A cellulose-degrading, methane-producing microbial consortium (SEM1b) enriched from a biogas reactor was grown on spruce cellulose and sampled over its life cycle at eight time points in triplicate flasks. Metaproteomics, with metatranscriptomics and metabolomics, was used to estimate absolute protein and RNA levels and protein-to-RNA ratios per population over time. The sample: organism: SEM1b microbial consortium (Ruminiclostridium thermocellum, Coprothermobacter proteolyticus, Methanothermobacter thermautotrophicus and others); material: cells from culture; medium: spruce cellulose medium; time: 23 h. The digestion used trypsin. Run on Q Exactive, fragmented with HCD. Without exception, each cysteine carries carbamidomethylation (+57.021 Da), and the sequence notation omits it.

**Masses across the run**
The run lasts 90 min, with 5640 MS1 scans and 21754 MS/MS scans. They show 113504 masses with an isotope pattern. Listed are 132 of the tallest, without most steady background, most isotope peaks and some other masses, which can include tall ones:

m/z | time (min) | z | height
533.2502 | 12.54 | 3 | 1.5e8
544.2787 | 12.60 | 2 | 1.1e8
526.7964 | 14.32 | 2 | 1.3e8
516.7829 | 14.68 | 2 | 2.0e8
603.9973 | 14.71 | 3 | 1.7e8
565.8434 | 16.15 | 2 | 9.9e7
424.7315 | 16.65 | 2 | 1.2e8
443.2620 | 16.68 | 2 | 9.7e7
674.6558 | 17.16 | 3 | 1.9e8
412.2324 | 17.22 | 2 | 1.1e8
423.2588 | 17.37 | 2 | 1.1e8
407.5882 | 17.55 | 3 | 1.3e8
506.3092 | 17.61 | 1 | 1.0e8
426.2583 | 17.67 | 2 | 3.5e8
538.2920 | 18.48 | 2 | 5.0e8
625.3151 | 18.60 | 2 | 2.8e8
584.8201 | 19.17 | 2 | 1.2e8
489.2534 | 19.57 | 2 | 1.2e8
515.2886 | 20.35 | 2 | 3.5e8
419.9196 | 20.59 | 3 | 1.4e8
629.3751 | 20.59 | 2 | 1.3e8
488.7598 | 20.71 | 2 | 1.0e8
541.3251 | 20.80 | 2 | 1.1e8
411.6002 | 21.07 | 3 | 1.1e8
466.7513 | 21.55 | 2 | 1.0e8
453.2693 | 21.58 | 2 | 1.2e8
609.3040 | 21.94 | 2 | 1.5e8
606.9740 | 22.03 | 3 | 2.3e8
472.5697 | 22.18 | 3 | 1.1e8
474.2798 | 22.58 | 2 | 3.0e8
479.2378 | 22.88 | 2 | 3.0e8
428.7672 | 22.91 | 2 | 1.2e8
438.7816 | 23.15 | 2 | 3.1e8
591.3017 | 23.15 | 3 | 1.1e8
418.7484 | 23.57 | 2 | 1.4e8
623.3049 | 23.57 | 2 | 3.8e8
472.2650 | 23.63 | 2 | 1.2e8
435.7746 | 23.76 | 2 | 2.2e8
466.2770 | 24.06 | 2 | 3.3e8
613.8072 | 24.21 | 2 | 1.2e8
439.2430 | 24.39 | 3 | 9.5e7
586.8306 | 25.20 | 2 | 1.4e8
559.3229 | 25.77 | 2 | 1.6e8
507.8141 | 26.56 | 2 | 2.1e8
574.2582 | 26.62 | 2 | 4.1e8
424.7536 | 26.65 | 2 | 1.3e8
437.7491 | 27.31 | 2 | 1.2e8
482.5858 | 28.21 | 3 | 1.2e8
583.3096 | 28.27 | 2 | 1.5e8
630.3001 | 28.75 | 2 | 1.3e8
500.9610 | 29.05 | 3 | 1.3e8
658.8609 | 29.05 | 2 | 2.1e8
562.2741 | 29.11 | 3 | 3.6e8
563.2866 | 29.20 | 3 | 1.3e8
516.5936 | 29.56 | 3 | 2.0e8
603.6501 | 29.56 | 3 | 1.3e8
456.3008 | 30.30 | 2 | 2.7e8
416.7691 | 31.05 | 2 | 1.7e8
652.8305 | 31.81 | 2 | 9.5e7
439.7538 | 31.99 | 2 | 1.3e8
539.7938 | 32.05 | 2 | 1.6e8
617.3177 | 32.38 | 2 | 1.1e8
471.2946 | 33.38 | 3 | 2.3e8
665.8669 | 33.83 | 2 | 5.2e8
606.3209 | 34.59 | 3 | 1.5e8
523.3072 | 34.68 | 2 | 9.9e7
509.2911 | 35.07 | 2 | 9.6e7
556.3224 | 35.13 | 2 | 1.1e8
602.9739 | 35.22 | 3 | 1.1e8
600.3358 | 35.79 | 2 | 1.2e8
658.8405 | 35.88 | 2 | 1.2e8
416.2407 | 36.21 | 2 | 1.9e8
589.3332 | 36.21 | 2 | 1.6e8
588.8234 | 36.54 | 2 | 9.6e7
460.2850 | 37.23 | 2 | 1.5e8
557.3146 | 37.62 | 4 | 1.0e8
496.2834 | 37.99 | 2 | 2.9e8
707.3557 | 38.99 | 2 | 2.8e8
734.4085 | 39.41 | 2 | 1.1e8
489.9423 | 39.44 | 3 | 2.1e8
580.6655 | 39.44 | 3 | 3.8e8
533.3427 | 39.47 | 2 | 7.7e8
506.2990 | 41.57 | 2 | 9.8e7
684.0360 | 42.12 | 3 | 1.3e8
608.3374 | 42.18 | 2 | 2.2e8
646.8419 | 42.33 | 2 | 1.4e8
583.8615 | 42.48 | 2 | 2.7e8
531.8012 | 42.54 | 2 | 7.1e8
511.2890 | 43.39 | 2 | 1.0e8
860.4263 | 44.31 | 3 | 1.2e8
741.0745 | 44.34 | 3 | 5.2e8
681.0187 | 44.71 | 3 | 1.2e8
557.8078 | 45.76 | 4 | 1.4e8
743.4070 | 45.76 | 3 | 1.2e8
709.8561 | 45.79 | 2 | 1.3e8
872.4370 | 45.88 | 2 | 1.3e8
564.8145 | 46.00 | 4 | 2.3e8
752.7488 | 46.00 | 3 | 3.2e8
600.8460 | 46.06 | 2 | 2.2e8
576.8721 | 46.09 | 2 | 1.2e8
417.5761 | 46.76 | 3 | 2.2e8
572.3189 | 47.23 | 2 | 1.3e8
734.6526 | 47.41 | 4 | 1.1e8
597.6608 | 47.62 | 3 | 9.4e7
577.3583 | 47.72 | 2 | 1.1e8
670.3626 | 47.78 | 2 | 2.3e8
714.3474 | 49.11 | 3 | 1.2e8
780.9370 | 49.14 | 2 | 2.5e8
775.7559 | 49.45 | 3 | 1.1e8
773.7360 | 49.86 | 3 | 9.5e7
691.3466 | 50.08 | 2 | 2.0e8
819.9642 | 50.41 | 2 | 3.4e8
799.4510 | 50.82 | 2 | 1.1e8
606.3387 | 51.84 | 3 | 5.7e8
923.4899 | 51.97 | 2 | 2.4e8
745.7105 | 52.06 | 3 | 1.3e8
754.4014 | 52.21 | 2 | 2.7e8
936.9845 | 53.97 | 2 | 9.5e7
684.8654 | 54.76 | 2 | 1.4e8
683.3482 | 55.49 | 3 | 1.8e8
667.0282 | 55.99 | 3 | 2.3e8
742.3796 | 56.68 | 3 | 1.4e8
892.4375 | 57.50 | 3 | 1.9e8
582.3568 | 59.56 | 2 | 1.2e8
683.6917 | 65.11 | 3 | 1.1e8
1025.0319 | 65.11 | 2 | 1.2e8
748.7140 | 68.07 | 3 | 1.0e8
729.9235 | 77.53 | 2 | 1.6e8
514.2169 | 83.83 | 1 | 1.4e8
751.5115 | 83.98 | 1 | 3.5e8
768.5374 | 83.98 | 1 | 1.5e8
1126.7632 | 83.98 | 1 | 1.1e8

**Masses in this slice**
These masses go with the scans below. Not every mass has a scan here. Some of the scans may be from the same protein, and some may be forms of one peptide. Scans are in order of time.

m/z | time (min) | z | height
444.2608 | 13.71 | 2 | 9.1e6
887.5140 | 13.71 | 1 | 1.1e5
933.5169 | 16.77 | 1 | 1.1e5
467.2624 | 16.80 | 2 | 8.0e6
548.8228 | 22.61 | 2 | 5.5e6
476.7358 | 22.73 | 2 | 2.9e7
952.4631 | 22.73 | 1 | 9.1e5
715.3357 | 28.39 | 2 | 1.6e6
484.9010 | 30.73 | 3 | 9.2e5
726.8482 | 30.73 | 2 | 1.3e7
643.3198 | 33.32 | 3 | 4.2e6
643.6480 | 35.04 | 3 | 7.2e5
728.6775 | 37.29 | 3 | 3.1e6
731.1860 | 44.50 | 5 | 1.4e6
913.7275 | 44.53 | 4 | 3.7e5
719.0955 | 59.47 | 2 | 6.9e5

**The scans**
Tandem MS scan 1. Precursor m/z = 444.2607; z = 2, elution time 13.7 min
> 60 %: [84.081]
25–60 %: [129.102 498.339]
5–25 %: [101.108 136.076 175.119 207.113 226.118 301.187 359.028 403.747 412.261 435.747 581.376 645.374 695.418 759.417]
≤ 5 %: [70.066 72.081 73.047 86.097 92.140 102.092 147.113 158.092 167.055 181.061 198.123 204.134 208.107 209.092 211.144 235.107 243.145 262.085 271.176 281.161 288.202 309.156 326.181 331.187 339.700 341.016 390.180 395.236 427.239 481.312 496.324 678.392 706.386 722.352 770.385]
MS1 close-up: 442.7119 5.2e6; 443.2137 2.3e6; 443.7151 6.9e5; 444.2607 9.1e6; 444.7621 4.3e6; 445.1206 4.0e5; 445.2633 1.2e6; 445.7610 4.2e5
First choice: KNM(ox)PLLR
Reliability: near certain, 99%
Fragment annotation: imm(P) 70.066 | imm(K-NH3) 84.081 | imm(L/I) 86.097 | a(1) 101.108 | y(1)-NH3 158.092 | y(1) 175.119 | b(2)-NH3 226.118 | b(2) 243.145 | y(2)-NH3 271.176 | y(2) 288.202 | b(3)-CH4SO 326.181 | b(3) 390.180 | p-CH4SO²⁺ 412.261 | p-NH3²⁺ 435.747 | y(4)-NH3 481.312 | y(4) 498.339 | y(5)-CH4SO 581.376 | y(5) 645.374 | y(6)-CH4SO 695.418 | y(6) 759.417

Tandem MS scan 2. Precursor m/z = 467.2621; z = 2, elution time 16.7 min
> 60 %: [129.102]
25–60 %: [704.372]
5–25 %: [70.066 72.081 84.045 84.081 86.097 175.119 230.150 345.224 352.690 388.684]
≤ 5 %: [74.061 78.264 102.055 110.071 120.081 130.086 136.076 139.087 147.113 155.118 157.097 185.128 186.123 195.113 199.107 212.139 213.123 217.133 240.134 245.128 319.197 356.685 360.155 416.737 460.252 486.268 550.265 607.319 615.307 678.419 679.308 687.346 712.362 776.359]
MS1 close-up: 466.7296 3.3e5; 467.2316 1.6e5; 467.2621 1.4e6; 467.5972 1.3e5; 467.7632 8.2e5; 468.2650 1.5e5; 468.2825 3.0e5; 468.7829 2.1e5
First choice: TKPFDGIR
Reliability: near certain, 98%
Fragment annotation: imm(P) 70.066 | a(1) 74.061 | imm(K-NH3) 84.081 | imm(L/I) 86.097 | imm(F) 120.081 | y(1) 175.119 | b(2)-H2O 212.139 | b(2)-NH3 213.123 | PF-CO internal 217.133 | b(2) 230.150 | PF internal 245.128 | y(3) 345.224 | y(6)²⁺ 352.690 | PFD internal 360.155 | y(7)²⁺ 416.737 | y(4) 460.252 | y(5) 607.319 | y(6)-NH3 687.346 | y(6) 704.372

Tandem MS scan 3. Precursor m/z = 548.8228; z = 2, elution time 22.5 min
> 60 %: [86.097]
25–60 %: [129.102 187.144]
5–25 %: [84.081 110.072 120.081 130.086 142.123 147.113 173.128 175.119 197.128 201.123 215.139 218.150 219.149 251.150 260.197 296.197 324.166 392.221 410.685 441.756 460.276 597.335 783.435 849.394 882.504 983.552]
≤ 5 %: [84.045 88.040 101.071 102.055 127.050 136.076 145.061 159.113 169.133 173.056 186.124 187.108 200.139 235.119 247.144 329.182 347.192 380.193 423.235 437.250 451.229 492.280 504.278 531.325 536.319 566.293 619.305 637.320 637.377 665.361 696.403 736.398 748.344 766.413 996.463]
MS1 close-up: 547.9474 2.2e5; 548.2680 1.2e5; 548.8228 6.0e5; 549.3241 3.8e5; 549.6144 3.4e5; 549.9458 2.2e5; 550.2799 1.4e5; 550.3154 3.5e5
First choice: ITVSVHLEAK
Reliability: near certain, 99%
Fragment annotation: imm(E-H2O) 84.045 | imm(K-NH3) 84.081 | imm(L/I) 86.097 | imm(E) 102.055 | imm(H) 110.072 | y(1)-H2O 129.102 | y(1)-NH3 130.086 | y(1) 147.113 | VS-CO internal 159.113 | VS internal 187.108 | a(2) 187.144 | b(2)-H2O 197.128 | y(2)-H2O 200.139 | y(2)-NH3 201.123 | b(2) 215.139 | y(2) 218.150 | HL internal 251.150 | b(3)-H2O 296.197 | SVH internal 324.166 | y(3)-H2O 329.182 | y(3) 347.192 | HLE internal 380.193 | y(7)²⁺ 392.221 | VSVH internal 423.235 | SVHL internal 437.250 | y(8)²⁺ 441.756 | HLEA internal 451.229 | y(4) 460.276 | y(9)²⁺ 492.280 | y(5) 597.335 | y(6) 696.403 | y(7)-NH3 766.413 | y(7) 783.435 | y(8) 882.504 | y(9) 983.552

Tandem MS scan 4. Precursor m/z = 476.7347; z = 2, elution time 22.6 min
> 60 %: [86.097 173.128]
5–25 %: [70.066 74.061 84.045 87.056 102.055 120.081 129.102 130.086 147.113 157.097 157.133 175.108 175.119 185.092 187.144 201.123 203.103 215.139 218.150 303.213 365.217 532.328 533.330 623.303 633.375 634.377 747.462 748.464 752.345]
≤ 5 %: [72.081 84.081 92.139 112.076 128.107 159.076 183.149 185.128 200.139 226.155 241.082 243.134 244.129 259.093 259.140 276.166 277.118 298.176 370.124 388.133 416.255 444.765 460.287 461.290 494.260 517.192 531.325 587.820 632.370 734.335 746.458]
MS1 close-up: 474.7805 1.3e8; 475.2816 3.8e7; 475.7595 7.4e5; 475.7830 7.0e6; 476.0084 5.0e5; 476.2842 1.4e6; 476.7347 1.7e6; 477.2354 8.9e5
First choice: SLEEEFAK
Reliability: near certain, 99%
Fragment annotation: imm(E-H2O) 84.045 | imm(K-NH3) 84.081 | imm(L/I) 86.097 | imm(E) 102.055 | imm(F) 120.081 | y(1)-H2O 129.102 | y(1)-NH3 130.086 | y(1) 147.113 | a(2) 173.128 | y(2)-H2O 200.139 | b(2) 201.123 | LE-CO internal 215.139 | y(2) 218.150 | EE-H2O internal 241.082 | LE internal 243.134 | EE internal 259.093 | EF internal 277.118 | y(3) 365.217 | EEE-H2O internal 370.124 | EEE internal 388.133 | y(4) 494.260 | y(5) 623.303 | y(6)-H2O 734.335 | y(6) 752.345

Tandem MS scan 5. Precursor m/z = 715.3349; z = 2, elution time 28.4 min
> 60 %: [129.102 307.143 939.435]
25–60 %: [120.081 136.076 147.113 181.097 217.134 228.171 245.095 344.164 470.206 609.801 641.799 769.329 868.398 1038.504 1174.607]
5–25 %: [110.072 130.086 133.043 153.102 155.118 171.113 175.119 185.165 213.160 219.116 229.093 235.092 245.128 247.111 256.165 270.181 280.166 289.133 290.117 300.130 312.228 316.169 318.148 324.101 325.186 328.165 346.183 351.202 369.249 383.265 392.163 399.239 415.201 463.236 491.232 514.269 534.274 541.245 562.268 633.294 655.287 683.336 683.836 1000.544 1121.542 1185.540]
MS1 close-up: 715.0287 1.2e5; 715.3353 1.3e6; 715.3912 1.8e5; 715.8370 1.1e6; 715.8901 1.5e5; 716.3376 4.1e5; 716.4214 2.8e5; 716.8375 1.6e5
First choice: FPM(ox)VAVNNAYCK
Reliability: near certain, 99%
Fragment annotation: imm(F) 120.081 | y(1)-H2O 129.102 | y(1)-NH3 130.086 | imm(C(cam)) 133.043 | imm(Y) 136.076 | y(1) 147.113 | VA internal 171.113 | a(2) 217.134 | M(ox)V-CO internal 219.116 | NN internal 229.093 | PM(ox) internal 245.095 | b(2) 245.128 | M(ox)V internal 247.111 | VAV internal 270.181 | y(2)-H2O 289.133 | y(2)-NH3 290.117 | NNA internal 300.130 | y(2) 307.143 | M(ox)VA internal 318.148 | YC internal 324.101 | b(3)-CH4SO 328.165 | PM(ox)V internal 344.164 | b(3) 392.163 | PM(ox)VA internal 415.201 | a(4) 463.236 | y(3) 470.206 | b(4) 491.232 | PM(ox)VAV internal 514.269 | a(5) 534.274 | y(4) 541.245 | b(5) 562.268 | y(11)-CH4SO²⁺ 609.801 | y(11)²⁺ 641.799 | y(5) 655.287 | p-CH4SO²⁺ 683.336 | p-CH4SO²⁺ M+1 683.836 | y(6) 769.329 | y(7) 868.398 | y(8) 939.435 | y(9) 1038.504 | y(10)-CH4SO 1121.542 | y(10) 1185.540

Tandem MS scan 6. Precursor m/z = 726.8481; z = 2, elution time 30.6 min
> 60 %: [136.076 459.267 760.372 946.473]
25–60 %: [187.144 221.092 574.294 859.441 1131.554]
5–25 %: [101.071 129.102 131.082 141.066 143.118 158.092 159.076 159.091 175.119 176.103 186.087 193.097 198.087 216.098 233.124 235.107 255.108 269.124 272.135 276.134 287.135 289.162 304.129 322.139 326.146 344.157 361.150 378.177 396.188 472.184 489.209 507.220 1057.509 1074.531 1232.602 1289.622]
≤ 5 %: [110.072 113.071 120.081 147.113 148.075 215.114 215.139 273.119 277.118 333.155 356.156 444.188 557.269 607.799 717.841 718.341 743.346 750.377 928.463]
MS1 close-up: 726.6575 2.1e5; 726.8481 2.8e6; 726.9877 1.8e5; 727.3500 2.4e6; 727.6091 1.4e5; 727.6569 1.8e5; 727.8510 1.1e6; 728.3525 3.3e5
First choice: YGTGQSVWDGINR
Reliability: near certain, 99%
Fragment annotation: imm(Q) 101.071 | GT-CO internal 131.082 | imm(Y) 136.076 | GT-H2O internal 141.066 | y(1)-NH3 158.092 | GT internal 159.076 | imm(W) 159.091 | y(1) 175.119 | GQ internal 186.087 | a(2) 193.097 | QS-H2O internal 198.087 | QS internal 216.098 | b(2) 221.092 | GQS-H2O internal 255.108 | TGQ-H2O internal 269.124 | y(2)-NH3 272.135 | GQS internal 273.119 | TGQ internal 287.135 | y(2) 289.162 | b(3)-H2O 304.129 | b(3) 322.139 | GTGQ internal 344.157 | b(4)-H2O 361.150 | y(4) 459.267 | b(5)-H2O 489.209 | b(5) 507.220 | y(5)-NH3 557.269 | y(5) 574.294 | y(11)-H2O²⁺ 607.799 | p-H2O²⁺ 717.841 | p-H2O²⁺ M+1 718.341 | y(6)-NH3 743.346 | y(6) 760.372 | y(7) 859.441 | y(8)-H2O 928.463 | y(8) 946.473 | y(9)-NH3 1057.509 | y(9) 1074.531 | y(10) 1131.554 | y(11) 1232.602 | y(12) 1289.622

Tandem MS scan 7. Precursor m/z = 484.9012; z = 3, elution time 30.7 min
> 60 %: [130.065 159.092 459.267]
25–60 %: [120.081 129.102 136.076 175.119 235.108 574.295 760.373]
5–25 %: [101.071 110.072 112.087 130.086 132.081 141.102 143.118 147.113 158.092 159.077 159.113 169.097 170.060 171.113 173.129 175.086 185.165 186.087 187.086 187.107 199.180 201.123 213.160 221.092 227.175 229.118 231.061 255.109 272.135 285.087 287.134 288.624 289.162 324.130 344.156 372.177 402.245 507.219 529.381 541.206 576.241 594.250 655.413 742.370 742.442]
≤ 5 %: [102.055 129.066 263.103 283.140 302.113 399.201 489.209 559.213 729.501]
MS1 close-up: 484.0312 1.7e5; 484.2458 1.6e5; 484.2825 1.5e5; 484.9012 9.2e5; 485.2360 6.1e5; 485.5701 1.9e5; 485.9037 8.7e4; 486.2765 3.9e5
Same neutral mass as scan 6, in a different charge state and at about the same time. Recurring here: that scan's b(2), b(5), y(1), y(2), y(4), y(5) and y(6).
First choice: YGTGQSVWDGINR
Reliability: near certain, 99%
Fragment annotation: imm(Q) 101.071 | imm(R-NH3) 112.087 | imm(Y) 136.076 | GI-CO internal 143.118 | y(1)-NH3 158.092 | GT internal 159.077 | imm(W) 159.092 | SV-CO internal 159.113 | SV-H2O internal 169.097 | GI internal 171.113 | y(1) 175.119 | GQ internal 186.087 | SV internal 187.107 | b(2) 221.092 | y(2)-NH3 272.135 | TGQ internal 287.134 | y(2) 289.162 | WD internal 302.113 | GTGQ internal 344.156 | y(6)-NH3²⁺ 372.177 | y(3) 402.245 | y(4) 459.267 | b(5)-H2O 489.209 | b(5) 507.219 | y(5) 574.295 | b(6)-H2O 576.241 | b(6) 594.250 | y(6)-H2O 742.370 | y(6) 760.373

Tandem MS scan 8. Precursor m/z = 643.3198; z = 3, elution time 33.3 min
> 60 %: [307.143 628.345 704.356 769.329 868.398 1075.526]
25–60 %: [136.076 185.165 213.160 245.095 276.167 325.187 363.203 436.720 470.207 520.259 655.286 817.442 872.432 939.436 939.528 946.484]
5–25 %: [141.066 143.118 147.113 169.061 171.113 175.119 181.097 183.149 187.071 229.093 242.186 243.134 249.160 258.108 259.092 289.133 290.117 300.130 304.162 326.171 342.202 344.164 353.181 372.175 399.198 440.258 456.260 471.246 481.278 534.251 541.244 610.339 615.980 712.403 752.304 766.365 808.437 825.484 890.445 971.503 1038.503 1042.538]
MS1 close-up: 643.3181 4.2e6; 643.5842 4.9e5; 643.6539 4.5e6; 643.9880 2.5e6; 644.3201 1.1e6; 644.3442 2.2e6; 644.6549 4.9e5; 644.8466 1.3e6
Against scan 5, this peptide measures about 498.28 Da heavier. Shared peaks include scan 5's y(2), y(3), y(4), y(5), y(6), y(7), y(8) and y(9). Shifted by that mass: that scan's b(3) to 890.445 (b(8) here).
First choice: EGALKFPM(ox)VAVNNAYCK
Reliability: near certain, 99%
Fragment annotation: imm(Y) 136.076 | VA-CO internal 143.118 | y(1) 147.113 | b(2)-H2O 169.061 | VA internal 171.113 | b(2) 187.071 | NN internal 229.093 | LK internal 242.186 | PM(ox) internal 245.095 | b(3) 258.108 | y(2)-H2O 289.133 | y(2)-NH3 290.117 | NNA internal 300.130 | y(2) 307.143 | PM(ox)V internal 344.164 | b(4)-H2O 353.181 | b(7)-H2O²⁺ 363.203 | AVNN internal 399.198 | b(8)-H2O²⁺ 436.720 | y(3) 470.207 | b(5)-H2O 481.278 | KFPM(ox) internal 520.259 | y(4) 541.244 | b(6)-H2O 628.345 | y(5) 655.286 | y(6)-NH3 752.304 | y(6) 769.329 | y(7) 868.398 | b(8)-H2O 872.432 | b(8) 890.445 | y(8) 939.436 | b(9)-H2O 971.503 | y(9) 1038.503 | b(10)-H2O 1042.538

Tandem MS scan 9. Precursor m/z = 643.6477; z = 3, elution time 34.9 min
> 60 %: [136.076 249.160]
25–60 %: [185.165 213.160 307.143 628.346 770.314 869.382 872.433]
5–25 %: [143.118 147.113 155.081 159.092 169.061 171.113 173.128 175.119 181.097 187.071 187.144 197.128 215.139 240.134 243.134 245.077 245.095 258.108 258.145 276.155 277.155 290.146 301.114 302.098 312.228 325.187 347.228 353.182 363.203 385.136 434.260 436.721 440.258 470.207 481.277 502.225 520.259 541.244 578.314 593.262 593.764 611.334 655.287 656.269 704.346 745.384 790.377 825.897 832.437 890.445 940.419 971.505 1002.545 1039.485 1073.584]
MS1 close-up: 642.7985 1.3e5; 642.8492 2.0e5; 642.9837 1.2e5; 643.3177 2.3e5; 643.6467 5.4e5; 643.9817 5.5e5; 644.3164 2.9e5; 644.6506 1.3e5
First choice: EGALKFPM(ox)VAVN(deam)NAYCK
Reliability: toss-up, 50%
Not ruled out: EGALKFPM(ox)VAVNN(deam)AYCK - toss-up, 50%
The fragments leave the site open.
Fragment annotation, taking the likeliest candidate: imm(Y) 136.076 | VA-CO internal 143.118 | y(1) 147.113 | b(2)-H2O 169.061 | VA internal 171.113 | b(2) 187.071 | PM(ox) internal 245.095 | b(3) 258.108 | N(deam)NA internal 301.114 | y(2) 307.143 | b(4)-H2O 353.182 | b(7)-H2O²⁺ 363.203 | b(8)-H2O²⁺ 436.721 | y(3) 470.207 | b(5)-H2O 481.277 | KFPM(ox) internal 520.259 | y(4) 541.244 | y(10)²⁺ 593.764 | b(6)-H2O 628.346 | y(5) 655.287 | y(6) 770.314 | y(7) 869.382 | b(8)-H2O 872.433 | b(8) 890.445 | y(8) 940.419 | b(9)-H2O 971.505 | y(9) 1039.485

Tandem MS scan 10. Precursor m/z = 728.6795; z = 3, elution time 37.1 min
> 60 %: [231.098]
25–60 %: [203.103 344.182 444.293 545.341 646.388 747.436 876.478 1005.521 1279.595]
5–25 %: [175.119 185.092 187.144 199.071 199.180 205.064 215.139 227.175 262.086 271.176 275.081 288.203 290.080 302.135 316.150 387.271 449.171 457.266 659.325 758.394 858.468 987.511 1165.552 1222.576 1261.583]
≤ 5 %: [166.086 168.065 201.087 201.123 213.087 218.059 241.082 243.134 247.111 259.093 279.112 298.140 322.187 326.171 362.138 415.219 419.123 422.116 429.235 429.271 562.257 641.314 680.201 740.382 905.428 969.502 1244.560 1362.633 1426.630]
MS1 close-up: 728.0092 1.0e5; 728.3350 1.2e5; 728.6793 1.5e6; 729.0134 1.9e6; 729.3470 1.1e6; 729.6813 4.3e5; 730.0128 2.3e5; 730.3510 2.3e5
First choice: TELLSDVM(ox)GGCEETTTGVIR
Reliability: near certain, 99%
Fragment annotation: y(1) 175.119 | LL-CO internal 199.180 | LS internal 201.123 | a(2) 203.103 | M(ox)G internal 205.064 | b(2)-H2O 213.087 | EL-CO internal 215.139 | GC internal 218.059 | LL internal 227.175 | b(2) 231.098 | EE-H2O internal 241.082 | EL internal 243.134 | VM(ox) internal 247.111 | EE internal 259.093 | M(ox)GG internal 262.086 | y(2)-NH3 271.176 | GGC internal 275.081 | y(2) 288.203 | CE internal 290.080 | LSD-H2O internal 298.140 | SDV internal 302.135 | LSD internal 316.150 | b(3)-H2O 326.171 | b(3) 344.182 | DVM(ox) internal 362.138 | y(3) 387.271 | LSDV internal 415.219 | CEE internal 419.123 | M(ox)GGC internal 422.116 | LLSD internal 429.235 | a(4) 429.271 | y(4) 444.293 | SDVM(ox) internal 449.171 | b(4) 457.266 | y(5) 545.341 | b(6)-H2O 641.314 | y(6) 646.388 | b(6) 659.325 | b(7)-H2O 740.382 | y(7) 747.436 | b(7) 758.394 | y(8)-H2O 858.468 | y(8) 876.478 | b(8) 905.428 | y(9)-H2O 987.511 | y(9) 1005.521 | y(10) 1165.552 | y(11) 1222.576 | y(12)-H2O 1261.583 | y(12) 1279.595 | y(13)-CH4SO 1362.633 | y(13) 1426.630

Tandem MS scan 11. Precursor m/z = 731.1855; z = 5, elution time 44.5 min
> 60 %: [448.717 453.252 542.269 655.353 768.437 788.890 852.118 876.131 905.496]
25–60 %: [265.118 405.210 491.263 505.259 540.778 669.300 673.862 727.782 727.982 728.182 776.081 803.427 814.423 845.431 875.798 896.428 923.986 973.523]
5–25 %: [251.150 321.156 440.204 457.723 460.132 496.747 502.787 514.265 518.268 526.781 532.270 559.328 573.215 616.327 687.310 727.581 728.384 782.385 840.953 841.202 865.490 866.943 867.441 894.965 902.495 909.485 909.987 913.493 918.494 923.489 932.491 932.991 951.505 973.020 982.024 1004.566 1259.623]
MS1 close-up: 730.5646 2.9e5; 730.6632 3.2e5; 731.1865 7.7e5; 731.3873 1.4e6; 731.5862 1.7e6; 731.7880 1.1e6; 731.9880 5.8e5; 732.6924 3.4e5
First choice: EYKEHLNLALDGRPNIVIDDGGDLVHLLHTER
Reliability: near certain, 99%
Fragment annotation: HL internal 251.150 | a(2) 265.118 | y(3) 405.210 | b(7)-H2O²⁺ 448.717 | y(7)²⁺ 453.252 | b(7)²⁺ 457.723 | y(8)²⁺ 502.787 | b(8)-H2O²⁺ 505.259 | b(8)²⁺ 514.265 | b(9)-H2O²⁺ 540.778 | y(4) 542.269 | y(9)²⁺ 559.328 | y(5) 655.353 | b(5)-H2O 669.300 | y(12)²⁺ 673.862 | b(5) 687.310 | p-H2O⁵⁺ 727.581 | p-NH3⁵⁺ 727.782 | p-NH3⁵⁺ M+1 727.982 | p-NH3⁵⁺ M+2 728.182 | p-NH3⁵⁺ M+3 728.384 | y(6) 768.437 | y(21)³⁺ 776.081 | b(6)-H2O 782.385 | y(14)²⁺ 788.890 | y(22)³⁺ 814.423 | y(15)²⁺ 845.431 | y(23)³⁺ 852.118 | b(15)-H2O²⁺ 866.943 | b(15)-NH3²⁺ 867.441 | y(24)³⁺ 875.798 | y(24)³⁺ M+1 876.131 | y(16)²⁺ 894.965 | b(7)-H2O 896.428 | y(7) 905.496 | y(25)³⁺ 913.493 | b(16)-H2O²⁺ 923.489 | b(16)-H2O²⁺ M+1 923.986 | b(16)²⁺ 932.491 | b(16)²⁺ M+1 932.991 | y(17)²⁺ 951.505 | b(17)-H2O²⁺ 973.020 | b(17)-H2O²⁺ M+1 973.523 | b(17)²⁺ 982.024 | y(8) 1004.566 | b(23)-NH3²⁺ 1259.623

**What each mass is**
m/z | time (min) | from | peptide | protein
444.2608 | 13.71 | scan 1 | KNM(ox)PLLR | ahcY
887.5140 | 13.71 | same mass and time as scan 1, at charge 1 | KNM(ox)PLLR | ahcY
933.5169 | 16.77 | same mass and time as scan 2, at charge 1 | TKPFDGIR | ahcY
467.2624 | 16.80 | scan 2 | TKPFDGIR | ahcY
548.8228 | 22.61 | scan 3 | ITVSVHLEAK | ahcY
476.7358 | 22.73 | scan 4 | SLEEEFAK | ahcY
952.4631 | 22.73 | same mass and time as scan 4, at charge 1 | SLEEEFAK | ahcY
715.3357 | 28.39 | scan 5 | FPM(ox)VAVNNAYCK | ahcY
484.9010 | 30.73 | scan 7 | YGTGQSVWDGINR | ahcY
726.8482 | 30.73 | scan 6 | YGTGQSVWDGINR | ahcY
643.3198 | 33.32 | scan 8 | EGALKFPM(ox)VAVNNAYCK | ahcY
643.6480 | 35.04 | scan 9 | EGALKFPM(ox)VAVN(deam)NAYCK (site uncertain) | ahcY
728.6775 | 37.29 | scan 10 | TELLSDVM(ox)GGCEETTTGVIR | ahcY
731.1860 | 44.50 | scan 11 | EYKEHLNLALDGRPNIVIDDGGDLVHLLHTER | ahcY
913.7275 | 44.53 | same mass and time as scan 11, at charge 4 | EYKEHLNLALDGRPNIVIDDGGDLVHLLHTER | ahcY
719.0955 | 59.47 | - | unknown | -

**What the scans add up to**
- Scans 1, 2, 3, 4, 5, 6, 7, 8, 9, 10 and 11: 9 peptides of Adenosylhomocysteinase (ahcY, A3DEQ3, Acetivibrio thermocellus). These scans cover residues 23-55, 105-156, 163-179 and 186-198 of its 414 residues.